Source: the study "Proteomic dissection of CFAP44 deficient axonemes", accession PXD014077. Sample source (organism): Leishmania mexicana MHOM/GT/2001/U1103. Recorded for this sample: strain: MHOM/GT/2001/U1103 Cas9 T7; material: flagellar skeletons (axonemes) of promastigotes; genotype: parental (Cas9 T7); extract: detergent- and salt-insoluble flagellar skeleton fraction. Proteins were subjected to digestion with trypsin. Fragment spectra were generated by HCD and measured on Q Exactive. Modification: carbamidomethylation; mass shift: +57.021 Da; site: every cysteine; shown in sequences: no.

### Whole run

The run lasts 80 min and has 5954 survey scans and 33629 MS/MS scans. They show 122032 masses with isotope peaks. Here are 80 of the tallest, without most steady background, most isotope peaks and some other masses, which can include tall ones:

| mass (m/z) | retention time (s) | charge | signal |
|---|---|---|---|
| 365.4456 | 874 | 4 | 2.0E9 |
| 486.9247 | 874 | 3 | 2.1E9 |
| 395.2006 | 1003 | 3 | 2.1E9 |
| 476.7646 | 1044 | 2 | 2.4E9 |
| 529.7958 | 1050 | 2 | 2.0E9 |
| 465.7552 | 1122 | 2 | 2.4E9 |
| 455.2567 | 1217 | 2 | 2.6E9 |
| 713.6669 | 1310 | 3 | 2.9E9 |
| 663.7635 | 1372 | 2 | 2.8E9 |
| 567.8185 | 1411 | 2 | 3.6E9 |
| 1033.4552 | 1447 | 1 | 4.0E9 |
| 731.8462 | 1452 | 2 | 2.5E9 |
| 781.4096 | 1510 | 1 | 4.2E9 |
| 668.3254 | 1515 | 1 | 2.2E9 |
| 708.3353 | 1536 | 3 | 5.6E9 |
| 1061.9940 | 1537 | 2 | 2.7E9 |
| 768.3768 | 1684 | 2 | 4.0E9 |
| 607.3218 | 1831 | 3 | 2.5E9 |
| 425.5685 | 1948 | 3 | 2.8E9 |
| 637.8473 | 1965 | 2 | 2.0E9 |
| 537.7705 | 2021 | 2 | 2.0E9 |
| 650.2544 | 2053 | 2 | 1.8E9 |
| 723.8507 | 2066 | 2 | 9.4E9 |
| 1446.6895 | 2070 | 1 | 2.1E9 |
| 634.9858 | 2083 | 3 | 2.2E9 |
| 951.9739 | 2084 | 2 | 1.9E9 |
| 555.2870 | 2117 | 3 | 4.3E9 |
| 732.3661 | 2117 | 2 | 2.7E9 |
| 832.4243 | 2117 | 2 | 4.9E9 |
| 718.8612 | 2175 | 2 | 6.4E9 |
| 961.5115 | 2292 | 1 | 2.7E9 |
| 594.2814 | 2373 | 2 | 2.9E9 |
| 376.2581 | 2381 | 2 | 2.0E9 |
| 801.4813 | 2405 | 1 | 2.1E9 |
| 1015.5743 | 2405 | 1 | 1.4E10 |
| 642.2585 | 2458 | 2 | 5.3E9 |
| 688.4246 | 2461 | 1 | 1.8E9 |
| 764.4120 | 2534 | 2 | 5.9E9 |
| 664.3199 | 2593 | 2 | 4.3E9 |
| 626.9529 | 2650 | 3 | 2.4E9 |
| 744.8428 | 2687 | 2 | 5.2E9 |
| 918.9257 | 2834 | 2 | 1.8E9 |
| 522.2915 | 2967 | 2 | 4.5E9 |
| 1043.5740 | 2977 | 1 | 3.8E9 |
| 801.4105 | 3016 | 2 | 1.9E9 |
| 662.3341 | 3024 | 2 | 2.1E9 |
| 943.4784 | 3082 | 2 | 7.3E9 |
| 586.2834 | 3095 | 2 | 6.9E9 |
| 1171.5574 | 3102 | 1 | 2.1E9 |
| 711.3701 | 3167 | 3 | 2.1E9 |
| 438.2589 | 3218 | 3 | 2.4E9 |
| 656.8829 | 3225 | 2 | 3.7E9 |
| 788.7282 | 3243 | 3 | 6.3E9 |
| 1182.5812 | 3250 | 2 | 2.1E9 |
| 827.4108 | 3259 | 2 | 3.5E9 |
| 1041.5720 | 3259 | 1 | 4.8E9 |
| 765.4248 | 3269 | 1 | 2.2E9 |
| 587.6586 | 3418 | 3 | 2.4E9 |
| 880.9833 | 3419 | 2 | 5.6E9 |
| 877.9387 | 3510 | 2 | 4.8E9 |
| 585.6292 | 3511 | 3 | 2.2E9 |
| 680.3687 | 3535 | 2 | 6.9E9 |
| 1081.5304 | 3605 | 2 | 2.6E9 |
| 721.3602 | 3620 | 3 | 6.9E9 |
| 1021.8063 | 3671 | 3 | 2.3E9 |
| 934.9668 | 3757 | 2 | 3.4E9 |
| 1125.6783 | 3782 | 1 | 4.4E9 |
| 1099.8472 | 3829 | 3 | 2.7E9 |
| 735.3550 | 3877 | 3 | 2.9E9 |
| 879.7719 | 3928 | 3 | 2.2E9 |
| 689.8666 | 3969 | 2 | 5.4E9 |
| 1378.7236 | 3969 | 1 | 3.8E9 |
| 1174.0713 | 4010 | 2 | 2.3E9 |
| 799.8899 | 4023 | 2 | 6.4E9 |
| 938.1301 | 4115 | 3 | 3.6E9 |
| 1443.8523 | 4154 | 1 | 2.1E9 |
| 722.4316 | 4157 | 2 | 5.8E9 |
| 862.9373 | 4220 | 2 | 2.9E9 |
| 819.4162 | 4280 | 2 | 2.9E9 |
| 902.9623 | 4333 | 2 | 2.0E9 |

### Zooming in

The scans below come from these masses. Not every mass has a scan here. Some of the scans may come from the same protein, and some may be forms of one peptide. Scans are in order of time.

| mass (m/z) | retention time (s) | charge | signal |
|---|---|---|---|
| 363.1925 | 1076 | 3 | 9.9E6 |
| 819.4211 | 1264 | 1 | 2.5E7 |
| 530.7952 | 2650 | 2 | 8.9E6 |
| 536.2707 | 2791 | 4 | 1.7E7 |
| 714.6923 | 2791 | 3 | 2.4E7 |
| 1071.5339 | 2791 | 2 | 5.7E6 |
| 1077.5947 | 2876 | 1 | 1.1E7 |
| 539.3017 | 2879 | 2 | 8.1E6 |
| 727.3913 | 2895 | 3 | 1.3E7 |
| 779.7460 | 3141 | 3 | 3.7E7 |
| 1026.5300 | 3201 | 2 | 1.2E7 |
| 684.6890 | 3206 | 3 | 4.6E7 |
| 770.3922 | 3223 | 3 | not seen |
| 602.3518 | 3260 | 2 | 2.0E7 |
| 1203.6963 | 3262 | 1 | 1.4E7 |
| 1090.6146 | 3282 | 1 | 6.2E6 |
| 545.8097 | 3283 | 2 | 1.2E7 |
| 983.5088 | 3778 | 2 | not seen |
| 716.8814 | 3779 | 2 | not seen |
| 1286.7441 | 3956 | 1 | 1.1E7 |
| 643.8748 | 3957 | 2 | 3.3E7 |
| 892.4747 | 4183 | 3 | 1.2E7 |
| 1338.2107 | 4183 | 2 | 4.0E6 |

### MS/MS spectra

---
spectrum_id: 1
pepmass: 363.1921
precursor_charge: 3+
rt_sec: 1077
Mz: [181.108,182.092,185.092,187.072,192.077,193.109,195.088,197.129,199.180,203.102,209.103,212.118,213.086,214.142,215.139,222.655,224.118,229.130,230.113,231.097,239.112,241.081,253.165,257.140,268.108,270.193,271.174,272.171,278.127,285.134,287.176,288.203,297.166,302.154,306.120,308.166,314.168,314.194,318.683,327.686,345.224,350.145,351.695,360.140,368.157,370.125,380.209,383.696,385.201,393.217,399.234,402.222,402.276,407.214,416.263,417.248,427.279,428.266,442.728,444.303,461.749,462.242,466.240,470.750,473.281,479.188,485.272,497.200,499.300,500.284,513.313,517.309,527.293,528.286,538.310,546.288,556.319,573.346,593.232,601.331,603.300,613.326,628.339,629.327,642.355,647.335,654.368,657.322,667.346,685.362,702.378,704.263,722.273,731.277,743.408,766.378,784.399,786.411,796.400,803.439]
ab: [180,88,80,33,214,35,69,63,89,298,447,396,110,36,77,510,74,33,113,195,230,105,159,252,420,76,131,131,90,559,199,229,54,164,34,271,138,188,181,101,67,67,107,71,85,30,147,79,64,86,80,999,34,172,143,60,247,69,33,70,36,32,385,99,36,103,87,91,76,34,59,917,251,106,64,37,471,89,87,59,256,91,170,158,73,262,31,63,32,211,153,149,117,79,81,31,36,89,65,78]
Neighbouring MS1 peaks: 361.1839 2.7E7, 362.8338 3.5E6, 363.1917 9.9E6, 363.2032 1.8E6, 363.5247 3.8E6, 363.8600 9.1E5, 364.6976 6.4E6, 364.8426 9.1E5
Matched peaks:
y3-NH3 2+ 214.14
y3 2+ 222.66
a2 257.14
b2 285.13
y4 2+ 287.18
y7 3+ 314.17
y2-NH3 314.19
int HTE-H2O 350.15
y5 2+ 351.70
int TEE 360.14
int HTE 368.16
y6-H2O 2+ 393.22
int ELR 399.23
y6 2+ 402.22
y3-NH3 427.28
y3 444.30
y7-H2O 2+ 461.75
y7-NH3 2+ 462.24
y7 2+ 470.75
int HTEE 497.20
y4-NH3 556.32
y4 573.35
y5-NH3 685.36
y6-NH3 786.41
y6 803.44
First choice: FHTEELRR (0.99)

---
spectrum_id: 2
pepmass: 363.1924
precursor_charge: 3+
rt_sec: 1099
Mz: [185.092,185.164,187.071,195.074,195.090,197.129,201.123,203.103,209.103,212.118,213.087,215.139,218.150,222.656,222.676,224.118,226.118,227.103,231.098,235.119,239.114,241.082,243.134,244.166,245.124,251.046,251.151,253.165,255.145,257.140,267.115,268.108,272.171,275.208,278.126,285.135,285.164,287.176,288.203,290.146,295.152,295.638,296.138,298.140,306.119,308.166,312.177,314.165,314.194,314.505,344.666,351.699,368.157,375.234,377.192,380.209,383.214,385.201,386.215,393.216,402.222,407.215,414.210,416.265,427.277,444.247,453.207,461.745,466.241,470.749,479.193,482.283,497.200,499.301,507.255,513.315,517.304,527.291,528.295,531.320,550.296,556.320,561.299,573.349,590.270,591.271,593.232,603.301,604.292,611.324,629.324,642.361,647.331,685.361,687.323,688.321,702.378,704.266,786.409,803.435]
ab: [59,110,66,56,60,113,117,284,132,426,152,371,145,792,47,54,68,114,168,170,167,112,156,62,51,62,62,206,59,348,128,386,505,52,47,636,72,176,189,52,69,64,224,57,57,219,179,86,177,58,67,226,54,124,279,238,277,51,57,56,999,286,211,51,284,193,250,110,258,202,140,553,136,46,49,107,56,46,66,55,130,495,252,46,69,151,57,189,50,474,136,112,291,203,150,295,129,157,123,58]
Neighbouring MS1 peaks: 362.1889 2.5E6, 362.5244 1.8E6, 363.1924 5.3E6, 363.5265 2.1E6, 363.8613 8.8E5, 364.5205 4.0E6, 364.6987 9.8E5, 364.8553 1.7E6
Same precursor as scan 1 and at about the same time. Recurring here: that scan's b2, y3 2+, y4, y4 2+, y5 2+, y6, y6 2+ and y7 2+.
Matched peaks:
y3 2+ 222.66
a2 257.14
b2 285.14
y4 2+ 287.18
y2-NH3 314.19
y5 2+ 351.70
int HTE 368.16
y6-H2O 2+ 393.22
y6 2+ 402.22
y3-NH3 427.28
y7-H2O 2+ 461.75
y7 2+ 470.75
int HTEE 497.20
y4-NH3 556.32
y4 573.35
y5-NH3 685.36
y6-NH3 786.41
y6 803.44
First choice: FHTEELRR (0.99)

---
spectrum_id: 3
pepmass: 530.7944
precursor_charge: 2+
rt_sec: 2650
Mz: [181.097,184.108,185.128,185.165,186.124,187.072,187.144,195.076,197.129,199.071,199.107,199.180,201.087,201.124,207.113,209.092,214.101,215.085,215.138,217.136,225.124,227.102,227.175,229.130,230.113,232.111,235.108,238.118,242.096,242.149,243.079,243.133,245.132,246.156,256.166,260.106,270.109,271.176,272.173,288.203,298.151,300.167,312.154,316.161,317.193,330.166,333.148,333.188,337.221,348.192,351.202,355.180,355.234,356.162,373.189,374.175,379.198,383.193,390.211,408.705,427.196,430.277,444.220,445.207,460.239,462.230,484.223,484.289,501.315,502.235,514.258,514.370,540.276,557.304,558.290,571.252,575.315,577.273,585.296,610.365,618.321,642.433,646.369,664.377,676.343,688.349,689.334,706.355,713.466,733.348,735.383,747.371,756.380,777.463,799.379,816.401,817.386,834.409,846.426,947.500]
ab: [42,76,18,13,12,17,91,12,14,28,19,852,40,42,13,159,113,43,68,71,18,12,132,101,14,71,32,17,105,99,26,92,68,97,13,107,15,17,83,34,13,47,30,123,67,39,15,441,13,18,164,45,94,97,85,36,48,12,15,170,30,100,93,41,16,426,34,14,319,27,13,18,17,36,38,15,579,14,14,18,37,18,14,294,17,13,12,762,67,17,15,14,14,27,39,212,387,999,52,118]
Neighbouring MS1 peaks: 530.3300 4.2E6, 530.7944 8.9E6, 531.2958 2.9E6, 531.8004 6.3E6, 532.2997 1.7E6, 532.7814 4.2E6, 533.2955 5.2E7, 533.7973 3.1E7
Matched peaks:
a2 199.18
int LE-CO 215.14
int ML-CO 217.14
int LE-H2O 225.12
b2 227.18
y2-NH3 229.13
int QM-CO 232.11
int IQ 242.15
int LE 243.13
int ML 245.13
y2 246.16
int QM 260.11
int LES-H2O 312.15
y3-NH3 316.16
int LES 330.17
y3 333.19
b3-H2O 337.22
b3 355.23
int MLE-H2O 356.16
int IQM 373.19
int MLE 374.18
y7-H2O 2+ 408.71
y4-H2O 444.22
y4-NH3 445.21
y4 462.23
int QMLE 502.24
y5-H2O 557.30
y5-NH3 558.29
y5 575.32
y6-H2O 688.35
y6-NH3 689.33
y6 706.36
y7-H2O 816.40
y7-NH3 817.39
y7 834.41
y8 947.50
First choice: LIQMLESAR (0.99)

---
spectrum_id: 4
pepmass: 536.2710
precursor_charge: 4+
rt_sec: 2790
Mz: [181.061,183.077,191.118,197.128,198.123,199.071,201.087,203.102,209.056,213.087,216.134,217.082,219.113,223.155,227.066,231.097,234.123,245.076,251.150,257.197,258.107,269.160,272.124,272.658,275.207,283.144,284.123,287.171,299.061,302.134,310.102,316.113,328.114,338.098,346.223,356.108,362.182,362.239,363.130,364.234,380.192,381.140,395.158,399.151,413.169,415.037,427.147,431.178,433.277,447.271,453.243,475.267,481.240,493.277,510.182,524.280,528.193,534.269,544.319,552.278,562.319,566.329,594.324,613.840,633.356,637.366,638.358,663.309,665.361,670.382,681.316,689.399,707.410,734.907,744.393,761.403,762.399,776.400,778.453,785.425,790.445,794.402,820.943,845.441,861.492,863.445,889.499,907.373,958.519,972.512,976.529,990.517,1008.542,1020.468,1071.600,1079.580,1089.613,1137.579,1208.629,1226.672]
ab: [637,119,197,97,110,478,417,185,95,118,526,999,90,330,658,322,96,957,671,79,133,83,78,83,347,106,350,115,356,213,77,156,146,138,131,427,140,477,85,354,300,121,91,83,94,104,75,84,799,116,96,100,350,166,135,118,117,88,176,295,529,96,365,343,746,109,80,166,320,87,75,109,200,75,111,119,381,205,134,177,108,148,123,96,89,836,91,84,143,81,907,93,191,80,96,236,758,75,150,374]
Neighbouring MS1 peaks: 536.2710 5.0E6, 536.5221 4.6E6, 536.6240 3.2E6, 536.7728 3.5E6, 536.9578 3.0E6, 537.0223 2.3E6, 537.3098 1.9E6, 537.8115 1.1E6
Matched peaks:
y2-H2O 257.20
b3 258.11
int ASK-H2O 269.16
int AEA 272.12
y5-H2O 2+ 272.66
y2 275.21
int EAT-H2O 284.12
int ASK 287.17
int EAT 302.13
int AED 316.11
int EIH-H2O 362.18
y3 362.24
int IHL 364.23
int EIH 380.19
int EATE 431.18
y4 433.28
int TEIH 481.24
int EIHL 493.28
y5 562.32
y11 2+ 613.84
y6 633.36
y12 2+ 670.38
y13 2+ 734.91
y7-H2O 744.39
y7 762.40
y14 2+ 785.43
y15 2+ 820.94
y8-H2O 845.44
y8 863.45
y9-H2O 958.52
y9 976.53
y10-H2O 1071.60
y10 1089.61
y11 1226.67
First choice: GAEDEATEIHLLTEAEASKK (0.99)

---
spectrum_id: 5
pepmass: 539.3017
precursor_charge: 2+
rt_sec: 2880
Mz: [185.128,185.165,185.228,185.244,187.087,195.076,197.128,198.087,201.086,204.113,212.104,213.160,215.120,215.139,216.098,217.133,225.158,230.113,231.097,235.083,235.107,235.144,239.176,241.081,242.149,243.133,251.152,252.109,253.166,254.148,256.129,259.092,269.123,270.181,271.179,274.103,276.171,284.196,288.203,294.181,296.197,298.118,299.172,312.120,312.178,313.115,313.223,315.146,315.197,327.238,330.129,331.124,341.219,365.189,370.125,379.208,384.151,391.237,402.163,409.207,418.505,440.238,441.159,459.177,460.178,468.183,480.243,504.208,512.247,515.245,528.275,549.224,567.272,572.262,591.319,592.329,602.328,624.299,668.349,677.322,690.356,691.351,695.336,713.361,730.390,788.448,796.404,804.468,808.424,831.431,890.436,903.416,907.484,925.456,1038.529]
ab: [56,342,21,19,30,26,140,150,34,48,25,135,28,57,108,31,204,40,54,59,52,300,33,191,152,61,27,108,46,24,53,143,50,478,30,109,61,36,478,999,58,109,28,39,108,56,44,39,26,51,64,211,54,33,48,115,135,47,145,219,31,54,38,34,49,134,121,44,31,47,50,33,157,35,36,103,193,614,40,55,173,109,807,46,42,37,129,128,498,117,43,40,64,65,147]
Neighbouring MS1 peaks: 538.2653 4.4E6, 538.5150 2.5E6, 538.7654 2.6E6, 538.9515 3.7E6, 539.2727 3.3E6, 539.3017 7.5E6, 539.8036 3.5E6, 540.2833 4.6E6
Matched peaks:
int AGS-H2O 198.09
int AGS 216.10
int LAG 242.15
b3 270.18
int SAD 274.10
y2-H2O 276.17
int VLA 284.20
y2 294.18
int GSAD 331.12
int VLAG 341.22
y3 409.21
y4 480.24
y5 567.27
y6 624.30
y7-H2O 677.32
y7 695.34
y8 808.42
y9 907.48
First choice: GLVLAGSADFK (0.99)

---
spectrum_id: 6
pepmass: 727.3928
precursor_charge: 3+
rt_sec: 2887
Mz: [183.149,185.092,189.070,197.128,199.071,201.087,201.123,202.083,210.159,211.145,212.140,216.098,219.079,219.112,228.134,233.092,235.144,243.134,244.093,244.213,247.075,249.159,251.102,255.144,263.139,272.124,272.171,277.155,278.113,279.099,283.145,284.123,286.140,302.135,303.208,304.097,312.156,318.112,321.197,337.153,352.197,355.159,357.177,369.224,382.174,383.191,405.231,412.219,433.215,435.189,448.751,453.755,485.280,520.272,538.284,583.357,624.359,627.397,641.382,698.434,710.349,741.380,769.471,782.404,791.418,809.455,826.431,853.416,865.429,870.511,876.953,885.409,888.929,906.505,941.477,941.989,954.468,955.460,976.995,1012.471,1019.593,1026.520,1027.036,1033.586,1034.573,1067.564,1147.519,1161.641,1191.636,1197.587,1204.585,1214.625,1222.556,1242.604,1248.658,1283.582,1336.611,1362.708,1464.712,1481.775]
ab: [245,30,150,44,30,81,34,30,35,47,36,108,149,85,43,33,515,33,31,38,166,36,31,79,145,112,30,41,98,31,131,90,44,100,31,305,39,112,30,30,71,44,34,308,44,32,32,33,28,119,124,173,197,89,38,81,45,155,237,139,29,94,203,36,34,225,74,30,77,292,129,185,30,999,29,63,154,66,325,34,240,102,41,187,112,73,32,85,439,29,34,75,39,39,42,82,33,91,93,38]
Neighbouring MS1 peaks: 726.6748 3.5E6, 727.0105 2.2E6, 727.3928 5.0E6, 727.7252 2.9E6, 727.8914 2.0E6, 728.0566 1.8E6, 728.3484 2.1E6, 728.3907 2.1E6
Matched peaks:
b2-H2O 210.16
b2-NH3 211.15
int AET-H2O 284.12
int AET 302.14
y5 2+ 321.20
y4 485.28
y5-NH3 624.36
y5 641.38
y12 2+ 741.38
y13-NH3 2+ 782.40
y14 2+ 826.43
y7-NH3 853.42
y15 2+ 876.95
y16 2+ 941.48
y8-NH3 954.47
y17 2+ 977.00
y18 2+ 1026.52
y9-NH3 1067.56
b11-H2O 1191.64
y10-NH3 1214.63
y12-NH3 1464.71
y12 1481.78
First choice: KVAETAVSYFITNDRPNVR (0.90)
Likely co-fragmented peptide: GMDMAFYNSQYTAAGGRPIK/3 at m/z 726.68, with b2 189.07, b3 304.10, y6 627.40, y7 698.43, y8 769.47, y9 870.51, y11 1161.64, y13 1362.71

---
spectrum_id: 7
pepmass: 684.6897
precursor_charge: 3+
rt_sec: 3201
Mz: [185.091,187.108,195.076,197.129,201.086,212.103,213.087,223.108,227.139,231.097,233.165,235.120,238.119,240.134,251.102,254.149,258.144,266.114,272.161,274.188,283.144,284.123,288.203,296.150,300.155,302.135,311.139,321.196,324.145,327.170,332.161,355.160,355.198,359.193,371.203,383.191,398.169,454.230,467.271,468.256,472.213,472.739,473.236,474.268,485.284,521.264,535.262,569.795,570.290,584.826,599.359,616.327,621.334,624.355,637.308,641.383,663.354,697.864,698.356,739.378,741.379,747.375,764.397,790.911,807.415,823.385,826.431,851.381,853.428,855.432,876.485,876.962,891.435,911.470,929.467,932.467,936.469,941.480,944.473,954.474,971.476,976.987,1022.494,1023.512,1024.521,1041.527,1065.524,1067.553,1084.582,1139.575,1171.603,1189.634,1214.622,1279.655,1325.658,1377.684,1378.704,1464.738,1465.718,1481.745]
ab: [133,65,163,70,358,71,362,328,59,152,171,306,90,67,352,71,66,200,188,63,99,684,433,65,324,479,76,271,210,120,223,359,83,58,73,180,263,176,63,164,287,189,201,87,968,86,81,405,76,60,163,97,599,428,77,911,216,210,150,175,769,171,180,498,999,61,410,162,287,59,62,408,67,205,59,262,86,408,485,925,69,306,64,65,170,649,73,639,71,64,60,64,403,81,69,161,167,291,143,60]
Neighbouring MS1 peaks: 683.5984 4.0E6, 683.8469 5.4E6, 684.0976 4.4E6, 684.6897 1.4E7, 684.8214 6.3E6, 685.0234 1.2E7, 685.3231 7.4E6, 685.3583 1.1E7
Relative to scan 6, this peptide measures about 128.11 Da lighter. Shared peaks include scan 6's y5, y5 2+, y12, y12 2+, y14 2+, y15 2+, y16 2+ and y17 2+.
Matched peaks:
int VS 187.11
int AE 201.09
int PN 212.10
int ET-H2O 213.09
int SY-CO 223.11
int ET 231.10
int AVS-H2O 240.13
int SY 251.10
int AVS 258.14
a3 272.16
y2 274.19
int YF-CO 283.14
int AET-H2O 284.12
b3 300.16
int AET 302.14
int YF 311.14
y5 2+ 321.20
int TAVS 359.19
y3-NH3 371.20
b4-H2O 383.19
int SYF 398.17
b5-H2O 454.23
y4-H2O 467.27
y4-NH3 468.26
y4 485.28
y10 2+ 616.33
y5-NH3 624.36
y5 641.38
y11 2+ 697.86
y6-NH3 739.38
y12 2+ 741.38
y13 2+ 790.91
y14 2+ 826.43
y7-NH3 853.43
y15 2+ 876.96
y16-H2O 2+ 932.47
y16 2+ 941.48
y8-NH3 954.47
y17 2+ 976.99
y9-NH3 1067.55
y9 1084.58
y10-NH3 1214.62
y11-NH3 1377.68
y12-NH3 1464.74
y12 1481.75
First choice: VAETAVSYFITNDRPNVR (0.99)

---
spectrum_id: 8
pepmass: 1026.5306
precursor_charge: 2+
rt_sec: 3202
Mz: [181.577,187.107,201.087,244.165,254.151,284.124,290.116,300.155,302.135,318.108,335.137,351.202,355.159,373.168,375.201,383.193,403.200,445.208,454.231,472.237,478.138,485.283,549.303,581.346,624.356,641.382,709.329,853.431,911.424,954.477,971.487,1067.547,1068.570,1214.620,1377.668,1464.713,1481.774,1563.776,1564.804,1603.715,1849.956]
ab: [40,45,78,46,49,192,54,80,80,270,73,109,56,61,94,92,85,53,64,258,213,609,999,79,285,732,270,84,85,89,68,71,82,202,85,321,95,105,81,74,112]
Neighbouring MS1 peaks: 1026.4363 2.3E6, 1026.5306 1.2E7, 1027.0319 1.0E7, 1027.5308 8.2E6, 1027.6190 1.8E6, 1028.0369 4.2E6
Same neutral mass as scan 7, in a different charge state and at about the same time. Recurring here: scan 7's b3, y4, y5 and y12.
Matched peaks:
int VS 187.11
int AE 201.09
int AET-H2O 284.12
b3 300.16
int AET 302.14
int AETA 373.17
b4-H2O 383.19
b5-H2O 454.23
b5 472.24
y4 485.28
y5-NH3 624.36
y5 641.38
y7-NH3 853.43
y8-NH3 954.48
y8 971.49
y9-NH3 1067.55
y10-NH3 1214.62
y11-NH3 1377.67
y12-NH3 1464.71
y12 1481.77
y13-NH3 1563.78
First choice: VAETAVSYFITNDRPNVR (0.90)

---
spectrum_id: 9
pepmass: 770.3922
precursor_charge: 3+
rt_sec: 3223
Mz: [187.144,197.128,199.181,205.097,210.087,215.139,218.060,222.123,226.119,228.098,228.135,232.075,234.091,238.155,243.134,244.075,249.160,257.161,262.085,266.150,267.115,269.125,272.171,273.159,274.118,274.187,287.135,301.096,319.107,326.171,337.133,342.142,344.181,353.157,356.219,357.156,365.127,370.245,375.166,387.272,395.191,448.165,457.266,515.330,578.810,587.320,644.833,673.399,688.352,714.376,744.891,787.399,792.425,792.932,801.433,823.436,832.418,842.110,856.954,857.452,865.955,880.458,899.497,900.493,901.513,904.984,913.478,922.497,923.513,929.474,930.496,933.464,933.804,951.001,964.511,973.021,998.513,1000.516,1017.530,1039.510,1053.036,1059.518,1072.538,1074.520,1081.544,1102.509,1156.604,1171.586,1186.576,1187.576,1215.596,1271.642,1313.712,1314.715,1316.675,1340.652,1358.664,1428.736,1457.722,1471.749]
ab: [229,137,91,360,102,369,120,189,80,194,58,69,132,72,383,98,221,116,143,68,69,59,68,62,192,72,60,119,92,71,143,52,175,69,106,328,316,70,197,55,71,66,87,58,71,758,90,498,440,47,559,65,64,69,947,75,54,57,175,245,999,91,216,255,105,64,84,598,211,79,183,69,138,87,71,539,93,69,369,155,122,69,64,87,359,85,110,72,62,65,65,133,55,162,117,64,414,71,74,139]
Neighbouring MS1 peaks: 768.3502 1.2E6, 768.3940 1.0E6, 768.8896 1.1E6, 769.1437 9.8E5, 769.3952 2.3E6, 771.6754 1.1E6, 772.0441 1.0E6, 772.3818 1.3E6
Matched peaks:
int TL-CO 187.14
int TL-H2O 197.13
b2 205.10
int TL 215.14
int GC 218.06
int CT-CO 234.09
int LE 243.13
int CT-H2O 244.08
y2-NH3 257.16
int CT 262.09
int GTQ-H2O 269.13
y2 274.19
int GTQ 287.14
int GCT-H2O 301.10
int GCT 319.11
int TLE-H2O 326.17
a3 337.13
int TLE 344.18
int LEL 356.22
int CTL-H2O 357.16
b3 365.13
y3-NH3 370.25
int CTL 375.17
y3 387.27
b4-H2O 448.17
int TLEL 457.27
y4 515.33
y10-NH3 2+ 578.81
y10 2+ 587.32
y11 2+ 644.83
y6 673.40
y12 2+ 688.35
y13 2+ 744.89
y14-H2O 2+ 792.43
y14-H2O 2+ 13C 792.93
y14 2+ 801.43
y15-H2O 2+ 856.95
y15-H2O 2+ 13C 857.45
y15 2+ 865.96
y8-NH3 913.48
y16 2+ 922.50
y8 930.50
y17-NH3 2+ 964.51
y17 2+ 973.02
y9 1017.53
y18 2+ 1053.04
b19-NH3 2+ 1059.52
y19-H2O 2+ 1072.54
y19 2+ 1081.54
y10-NH3 1156.60
y11-NH3 1271.64
y12-NH3 1358.66
y13-NH3 1471.75
First choice: FGCTLELISDRSQEGTQLVR (0.99)

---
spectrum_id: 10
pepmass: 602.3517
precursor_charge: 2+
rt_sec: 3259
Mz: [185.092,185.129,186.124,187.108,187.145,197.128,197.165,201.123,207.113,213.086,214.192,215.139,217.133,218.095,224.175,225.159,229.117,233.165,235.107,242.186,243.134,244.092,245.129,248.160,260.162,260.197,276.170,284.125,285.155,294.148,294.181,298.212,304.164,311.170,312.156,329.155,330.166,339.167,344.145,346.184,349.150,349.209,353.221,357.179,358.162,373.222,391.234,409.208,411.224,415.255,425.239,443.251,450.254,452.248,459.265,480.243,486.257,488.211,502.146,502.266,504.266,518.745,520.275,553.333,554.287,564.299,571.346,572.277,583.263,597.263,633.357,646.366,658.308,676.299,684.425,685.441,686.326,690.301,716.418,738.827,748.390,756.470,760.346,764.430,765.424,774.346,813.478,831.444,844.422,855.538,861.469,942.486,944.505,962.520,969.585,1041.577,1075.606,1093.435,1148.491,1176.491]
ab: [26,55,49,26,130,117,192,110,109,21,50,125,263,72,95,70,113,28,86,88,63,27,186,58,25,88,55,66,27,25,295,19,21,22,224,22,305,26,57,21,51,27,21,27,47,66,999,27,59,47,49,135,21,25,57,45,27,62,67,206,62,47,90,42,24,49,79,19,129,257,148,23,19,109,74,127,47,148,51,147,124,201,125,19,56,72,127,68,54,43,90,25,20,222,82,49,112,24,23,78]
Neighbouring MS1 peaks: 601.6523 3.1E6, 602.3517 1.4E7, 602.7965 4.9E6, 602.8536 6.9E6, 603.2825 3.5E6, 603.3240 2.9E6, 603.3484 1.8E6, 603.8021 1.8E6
Matched peaks:
a2 214.19
b2-H2O 224.18
b2-NH3 225.16
b2 242.19
y2-H2O 276.17
y2 294.18
int TLD-H2O 312.16
int TLD 330.17
int DIE 358.16
y3-H2O 373.22
y3 391.23
int LTLD 443.25
y4-H2O 502.27
y4 520.28
b5-H2O 553.33
b5 571.35
y5 633.36
b6 684.43
y6 748.39
b7 813.48
y7 861.47
y8-H2O 944.51
y8 962.52
y9 1075.61
First choice: KLTLDIEPFK (0.99)

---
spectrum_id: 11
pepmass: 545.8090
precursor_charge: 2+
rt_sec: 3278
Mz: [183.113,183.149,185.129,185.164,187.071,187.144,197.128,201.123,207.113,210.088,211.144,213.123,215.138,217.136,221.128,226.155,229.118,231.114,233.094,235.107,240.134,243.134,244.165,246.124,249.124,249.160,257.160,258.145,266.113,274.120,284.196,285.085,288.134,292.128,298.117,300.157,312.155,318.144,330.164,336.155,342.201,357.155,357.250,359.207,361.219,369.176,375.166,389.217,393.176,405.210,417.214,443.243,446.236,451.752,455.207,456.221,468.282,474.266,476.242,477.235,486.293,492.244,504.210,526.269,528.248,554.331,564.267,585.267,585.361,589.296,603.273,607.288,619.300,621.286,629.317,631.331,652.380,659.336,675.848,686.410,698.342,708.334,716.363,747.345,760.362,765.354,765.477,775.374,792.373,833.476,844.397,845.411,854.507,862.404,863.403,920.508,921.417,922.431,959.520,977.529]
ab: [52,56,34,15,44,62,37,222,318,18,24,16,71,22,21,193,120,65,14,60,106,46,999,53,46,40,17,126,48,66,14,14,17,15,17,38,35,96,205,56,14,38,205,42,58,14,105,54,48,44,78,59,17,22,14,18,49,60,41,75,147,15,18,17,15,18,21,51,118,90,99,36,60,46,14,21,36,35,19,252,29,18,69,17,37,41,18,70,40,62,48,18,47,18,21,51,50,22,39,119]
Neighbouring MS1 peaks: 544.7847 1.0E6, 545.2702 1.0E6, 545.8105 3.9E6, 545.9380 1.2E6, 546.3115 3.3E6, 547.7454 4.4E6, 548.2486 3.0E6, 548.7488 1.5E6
Matched peaks:
y2-H2O 226.16
b3-H2O 240.13
y2 244.17
b3 258.15
int GSF-H2O 274.12
int GSF 292.13
int TVE-H2O 312.16
int SFT-H2O 318.14
int TVE 330.16
int SFT 336.16
int VEL 342.20
y3 357.25
int GSFT 393.18
b4 405.21
y8-H2O 2+ 451.75
y4-H2O 468.28
int FTVE 477.24
y4 486.29
y5 585.36
y6 686.41
b7-H2O 716.36
y7 833.48
y8 920.51
y9-H2O 959.52
y9 977.53
First choice: LGSFTVELPK (0.99)

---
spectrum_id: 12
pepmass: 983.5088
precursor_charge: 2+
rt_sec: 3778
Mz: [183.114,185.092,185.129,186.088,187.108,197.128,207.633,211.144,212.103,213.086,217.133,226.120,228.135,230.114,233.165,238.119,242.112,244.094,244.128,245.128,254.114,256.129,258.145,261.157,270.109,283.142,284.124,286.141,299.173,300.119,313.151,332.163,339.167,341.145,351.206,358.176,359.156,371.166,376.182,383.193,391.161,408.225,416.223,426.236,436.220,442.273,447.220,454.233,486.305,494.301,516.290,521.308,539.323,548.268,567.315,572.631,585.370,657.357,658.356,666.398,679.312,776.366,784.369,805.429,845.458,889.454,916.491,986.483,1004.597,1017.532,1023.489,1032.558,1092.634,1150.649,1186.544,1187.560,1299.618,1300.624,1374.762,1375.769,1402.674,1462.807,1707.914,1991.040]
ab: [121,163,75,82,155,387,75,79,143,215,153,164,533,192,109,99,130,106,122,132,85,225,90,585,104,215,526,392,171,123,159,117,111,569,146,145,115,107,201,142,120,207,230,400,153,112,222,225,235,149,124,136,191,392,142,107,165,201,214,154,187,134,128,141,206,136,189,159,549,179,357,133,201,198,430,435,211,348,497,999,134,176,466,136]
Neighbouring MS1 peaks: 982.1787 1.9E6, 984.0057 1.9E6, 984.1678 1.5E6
Matched peaks:
b2 197.13
y2-NH3 244.13
y2 261.16
y3-H2O 358.18
y3-NH3 359.16
y3 376.18
b4 383.19
y4 447.22
y5 548.27
y6 679.31
y10 1023.49
y11 1186.54
y12 1299.62
y12 13C 1300.62
First choice: VPAN[Deamidated]GLLLYSGTVMTADNK picked at isotope +1 (0.90)

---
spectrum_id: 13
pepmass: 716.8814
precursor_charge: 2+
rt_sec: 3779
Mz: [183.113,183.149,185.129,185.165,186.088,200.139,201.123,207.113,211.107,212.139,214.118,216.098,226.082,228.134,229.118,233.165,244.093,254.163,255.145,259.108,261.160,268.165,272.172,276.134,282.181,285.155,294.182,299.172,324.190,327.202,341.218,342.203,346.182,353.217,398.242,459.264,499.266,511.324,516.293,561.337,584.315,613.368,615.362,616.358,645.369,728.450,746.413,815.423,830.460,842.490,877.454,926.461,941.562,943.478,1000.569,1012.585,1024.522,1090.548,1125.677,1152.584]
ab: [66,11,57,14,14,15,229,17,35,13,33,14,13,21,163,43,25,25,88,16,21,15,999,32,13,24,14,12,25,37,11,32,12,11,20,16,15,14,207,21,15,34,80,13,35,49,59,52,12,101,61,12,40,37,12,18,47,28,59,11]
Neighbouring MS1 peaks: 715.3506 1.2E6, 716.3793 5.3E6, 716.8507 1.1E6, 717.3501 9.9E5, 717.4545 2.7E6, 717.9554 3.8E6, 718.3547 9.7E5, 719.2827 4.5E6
Matched peaks:
a2 201.12
b2-H2O 211.11
int QS 216.10
b2 229.12
int LF-CO 233.17
y2-H2O 254.16
y2-NH3 255.15
int LF 261.16
y2 272.17
int FQ 276.13
b3-H2O 324.19
b3 342.20
y5 613.37
y7 815.42
y8-NH3 926.46
y8 943.48
y9 1090.55
First choice: EVLFQSDLLDPR picked at isotope +1 (0.99)

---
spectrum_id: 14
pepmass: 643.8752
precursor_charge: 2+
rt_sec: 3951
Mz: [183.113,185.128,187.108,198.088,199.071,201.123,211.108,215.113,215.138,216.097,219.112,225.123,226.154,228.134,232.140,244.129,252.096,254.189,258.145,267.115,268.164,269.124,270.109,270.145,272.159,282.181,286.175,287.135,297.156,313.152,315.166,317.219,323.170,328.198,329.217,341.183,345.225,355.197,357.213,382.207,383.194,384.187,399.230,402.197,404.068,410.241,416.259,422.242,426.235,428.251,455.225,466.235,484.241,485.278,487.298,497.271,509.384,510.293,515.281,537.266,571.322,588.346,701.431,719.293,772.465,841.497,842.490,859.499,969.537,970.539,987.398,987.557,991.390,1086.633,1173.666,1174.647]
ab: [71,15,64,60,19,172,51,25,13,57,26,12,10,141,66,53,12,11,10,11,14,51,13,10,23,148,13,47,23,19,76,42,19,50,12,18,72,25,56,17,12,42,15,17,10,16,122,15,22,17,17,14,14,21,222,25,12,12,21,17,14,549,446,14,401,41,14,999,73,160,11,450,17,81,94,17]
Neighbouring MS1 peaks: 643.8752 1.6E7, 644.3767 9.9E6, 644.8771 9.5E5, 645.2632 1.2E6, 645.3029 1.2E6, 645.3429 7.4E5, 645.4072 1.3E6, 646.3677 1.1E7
Matched peaks:
b2-H2O 183.11
int AI 185.13
int SV 187.11
int QS-H2O 198.09
b2 201.12
y2-NH3 215.11
int IT 215.14
int QS 216.10
int VQ 228.13
y2 232.14
int TAA 244.13
int AIT-H2O 268.16
int QSA-H2O 269.12
int SAI 272.16
b3-H2O 282.18
int AIT 286.18
int QSA 287.14
int SVQ-H2O 297.16
int SVQ 315.17
y3-NH3 328.20
y3 345.23
int AITA 357.21
y4-NH3 399.23
int SVQS 402.20
b4-H2O 410.24
y4 416.26
b4 428.25
y10-H2O 2+ 485.28
y5 487.30
b5-H2O 497.27
b5 515.28
y6-NH3 571.32
y6 588.35
y7 701.43
y8 772.47
y9-H2O 841.50
y9 859.50
y10-H2O 969.54
y10-NH3 970.54
y10 987.56
y11 1086.63
y12 1173.67
First choice: LSVQSAITAALGR (0.99)

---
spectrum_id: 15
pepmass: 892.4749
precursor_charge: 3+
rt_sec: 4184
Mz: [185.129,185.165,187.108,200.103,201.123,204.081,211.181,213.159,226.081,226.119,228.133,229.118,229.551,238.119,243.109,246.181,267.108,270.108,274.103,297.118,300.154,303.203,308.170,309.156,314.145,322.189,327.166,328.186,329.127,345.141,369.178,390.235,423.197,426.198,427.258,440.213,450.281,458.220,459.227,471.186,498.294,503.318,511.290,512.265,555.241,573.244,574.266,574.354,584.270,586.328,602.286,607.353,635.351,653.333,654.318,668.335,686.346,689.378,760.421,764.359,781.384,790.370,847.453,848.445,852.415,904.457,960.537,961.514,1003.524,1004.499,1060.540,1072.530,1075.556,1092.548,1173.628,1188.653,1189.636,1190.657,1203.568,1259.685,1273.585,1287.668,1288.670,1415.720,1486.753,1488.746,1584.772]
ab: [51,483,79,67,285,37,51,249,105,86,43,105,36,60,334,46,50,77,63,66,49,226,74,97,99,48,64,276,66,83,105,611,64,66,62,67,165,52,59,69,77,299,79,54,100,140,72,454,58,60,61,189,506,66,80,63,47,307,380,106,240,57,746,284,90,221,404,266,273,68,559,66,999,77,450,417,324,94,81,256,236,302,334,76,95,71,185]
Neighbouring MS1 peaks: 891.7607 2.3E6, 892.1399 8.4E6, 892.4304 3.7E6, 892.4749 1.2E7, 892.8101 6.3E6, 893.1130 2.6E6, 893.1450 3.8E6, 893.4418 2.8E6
Matched peaks:
int AI 185.13
a2 185.17
y4-NH3 2+ 187.11
int QA 200.10
int LS 201.12
b2 213.16
int LN 228.13
int ID 229.12
int NQ 243.11
y2 246.18
int PGD 270.11
int SAD 274.10
int AID 300.15
y3 303.20
int VAH 308.17
int NQA 314.15
b3 328.19
int SADA 345.14
int PGDV 369.18
y4 390.24
int DVAH 423.20
int PGDVG 426.20
b4 427.26
b5 498.29
y5 503.32
y6 574.35
a6 607.35
b6 635.35
y7 689.38
y8 760.42
y9 847.45
b9 904.46
y10 960.54
b10 1003.52
b11 1060.54
y11 1075.56
b12 1173.63
y12 1188.65
y13 1259.69
b13 1287.67
b13 13C 1288.67
b14 1415.72
b15 1486.75
First choice: IVDVAHPGDVGLNQAIDLSADALSGVK picked at isotope +1 (0.99)

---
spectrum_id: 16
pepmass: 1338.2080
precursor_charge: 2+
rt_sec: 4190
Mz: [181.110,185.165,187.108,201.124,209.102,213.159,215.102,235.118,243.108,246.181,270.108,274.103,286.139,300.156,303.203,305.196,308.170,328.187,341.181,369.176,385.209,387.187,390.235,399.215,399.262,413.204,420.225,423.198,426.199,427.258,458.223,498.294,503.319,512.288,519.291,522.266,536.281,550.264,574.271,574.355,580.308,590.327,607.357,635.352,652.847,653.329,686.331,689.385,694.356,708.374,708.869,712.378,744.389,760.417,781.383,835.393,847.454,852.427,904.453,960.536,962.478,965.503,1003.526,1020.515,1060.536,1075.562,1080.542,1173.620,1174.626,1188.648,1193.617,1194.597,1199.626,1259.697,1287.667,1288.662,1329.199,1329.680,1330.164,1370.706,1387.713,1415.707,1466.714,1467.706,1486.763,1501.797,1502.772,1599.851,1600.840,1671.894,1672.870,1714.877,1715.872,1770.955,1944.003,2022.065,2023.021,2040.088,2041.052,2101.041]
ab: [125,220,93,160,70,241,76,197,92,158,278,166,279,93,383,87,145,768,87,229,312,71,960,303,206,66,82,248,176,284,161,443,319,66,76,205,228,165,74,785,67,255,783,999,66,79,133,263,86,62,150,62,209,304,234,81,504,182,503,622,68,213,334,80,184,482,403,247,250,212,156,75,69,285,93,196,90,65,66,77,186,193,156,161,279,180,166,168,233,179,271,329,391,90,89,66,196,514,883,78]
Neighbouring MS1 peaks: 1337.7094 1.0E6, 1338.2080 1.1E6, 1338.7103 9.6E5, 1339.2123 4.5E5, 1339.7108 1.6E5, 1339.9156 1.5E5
Matched peaks:
int AH-CO 181.11
a2 185.17
int VD-CO 187.11
int LS 201.12
int AH 209.10
b2 213.16
int VD 215.10
int HP 235.12
int NQ 243.11
y2 246.18
int PGD 270.11
int SAD 274.10
int DVA 286.14
int AID 300.16
y3 303.20
int VAH 308.17
b3 328.19
int PGDV 369.18
int VDVA 385.21
int DLSA 387.19
y4 390.24
a4 399.26
int DVAH 423.20
int PGDVG 426.20
b4 427.26
b5 498.29
y5 503.32
y6 574.36
a6 607.36
b6 635.35
y7 689.39
b14 2+ 708.37
b14 2+ 13C 708.87
y8 760.42
y9 847.45
b9 904.45
y10 960.54
b10 1003.53
b11 1060.54
y11 1075.56
y22-NH3 2+ 1080.54
b12 1173.62
b12 13C 1174.63
y12 1188.65
y13 1259.70
b13 1287.67
b13 13C 1288.66
parent-NH3 2+ 1329.20
y14-NH3 1370.71
b15 1486.76
y15 1501.80
b16 1599.85
y17 1671.89
b17 1714.88
b17 13C 1715.87
y18 1770.96
y21-H2O 2022.07
y21-NH3 2023.02
y21 2040.09
b21 2101.04
First choice: IVDVAHPGDVGLNQAIDLSADALSGVK picked at isotope +1 (0.99)

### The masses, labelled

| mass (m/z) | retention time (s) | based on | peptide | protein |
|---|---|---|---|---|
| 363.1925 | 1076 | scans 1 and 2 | FHTEELRR | Eukaryotic peptide chain release factor subunit 1 (E9AZ73) |
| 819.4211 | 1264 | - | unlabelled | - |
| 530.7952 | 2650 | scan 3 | LIQMLESAR | Eukaryotic peptide chain release factor subunit 1 (E9AZ73) |
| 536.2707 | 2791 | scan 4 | GAEDEATEIHLLTEAEASKK | Eukaryotic peptide chain release factor subunit 1 (E9AZ73) |
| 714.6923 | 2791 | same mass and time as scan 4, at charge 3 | GAEDEATEIHLLTEAEASKK | Eukaryotic peptide chain release factor subunit 1 (E9AZ73) |
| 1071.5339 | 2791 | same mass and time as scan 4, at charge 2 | GAEDEATEIHLLTEAEASKK | Eukaryotic peptide chain release factor subunit 1 (E9AZ73) |
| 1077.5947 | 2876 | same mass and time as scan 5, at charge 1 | GLVLAGSADFK | Eukaryotic peptide chain release factor subunit 1 (E9AZ73) |
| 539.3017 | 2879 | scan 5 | GLVLAGSADFK | Eukaryotic peptide chain release factor subunit 1 (E9AZ73) |
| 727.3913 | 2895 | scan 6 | KVAETAVSYFITNDRPNVR | Eukaryotic peptide chain release factor subunit 1 (E9AZ73) |
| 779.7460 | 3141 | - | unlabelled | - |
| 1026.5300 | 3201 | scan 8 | VAETAVSYFITNDRPNVR | Eukaryotic peptide chain release factor subunit 1 (E9AZ73) |
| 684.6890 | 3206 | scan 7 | VAETAVSYFITNDRPNVR | Eukaryotic peptide chain release factor subunit 1 (E9AZ73) |
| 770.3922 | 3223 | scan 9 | FGCTLELISDRSQEGTQLVR | Eukaryotic peptide chain release factor subunit 1 (E9AZ73) |
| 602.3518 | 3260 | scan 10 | KLTLDIEPFK | Eukaryotic peptide chain release factor subunit 1 (E9AZ73) |
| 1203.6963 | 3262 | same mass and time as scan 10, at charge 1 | KLTLDIEPFK | Eukaryotic peptide chain release factor subunit 1 (E9AZ73) |
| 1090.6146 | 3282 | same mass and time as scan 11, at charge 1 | LGSFTVELPK | Eukaryotic peptide chain release factor subunit 1 (E9AZ73) |
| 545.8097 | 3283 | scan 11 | LGSFTVELPK | Eukaryotic peptide chain release factor subunit 1 (E9AZ73) |
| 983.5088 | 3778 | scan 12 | VPAN[Deamidated]GLLLYSGTVMTADNK picked at isotope +1 | Eukaryotic peptide chain release factor subunit 1 (E9AZ73) |
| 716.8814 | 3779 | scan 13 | EVLFQSDLLDPR picked at isotope +1 | Eukaryotic peptide chain release factor subunit 1 (E9AZ73) |
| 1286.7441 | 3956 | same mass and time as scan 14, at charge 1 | LSVQSAITAALGR | Eukaryotic peptide chain release factor subunit 1 (E9AZ73) |
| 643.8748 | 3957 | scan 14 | LSVQSAITAALGR | Eukaryotic peptide chain release factor subunit 1 (E9AZ73) |
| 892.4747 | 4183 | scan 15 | IVDVAHPGDVGLNQAIDLSADALSGVK picked at isotope +1 | Eukaryotic peptide chain release factor subunit 1 (E9AZ73) |
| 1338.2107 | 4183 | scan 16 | IVDVAHPGDVGLNQAIDLSADALSGVK picked at isotope +1 | Eukaryotic peptide chain release factor subunit 1 (E9AZ73) |

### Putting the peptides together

- Scans 1, 2, 3, 4, 5, 6, 7, 8, 9, 10, 11, 12, 13, 14, 15 and 16: 13 peptides of Eukaryotic peptide chain release factor subunit 1 (LMXM_27_1710, E9AZ73). These scans cover residues 22-30, 71-83, 90-108, 111-120, 133-140, 171-180, 206-247, 255-281, 340-359 and 389-408 of its 453 residues.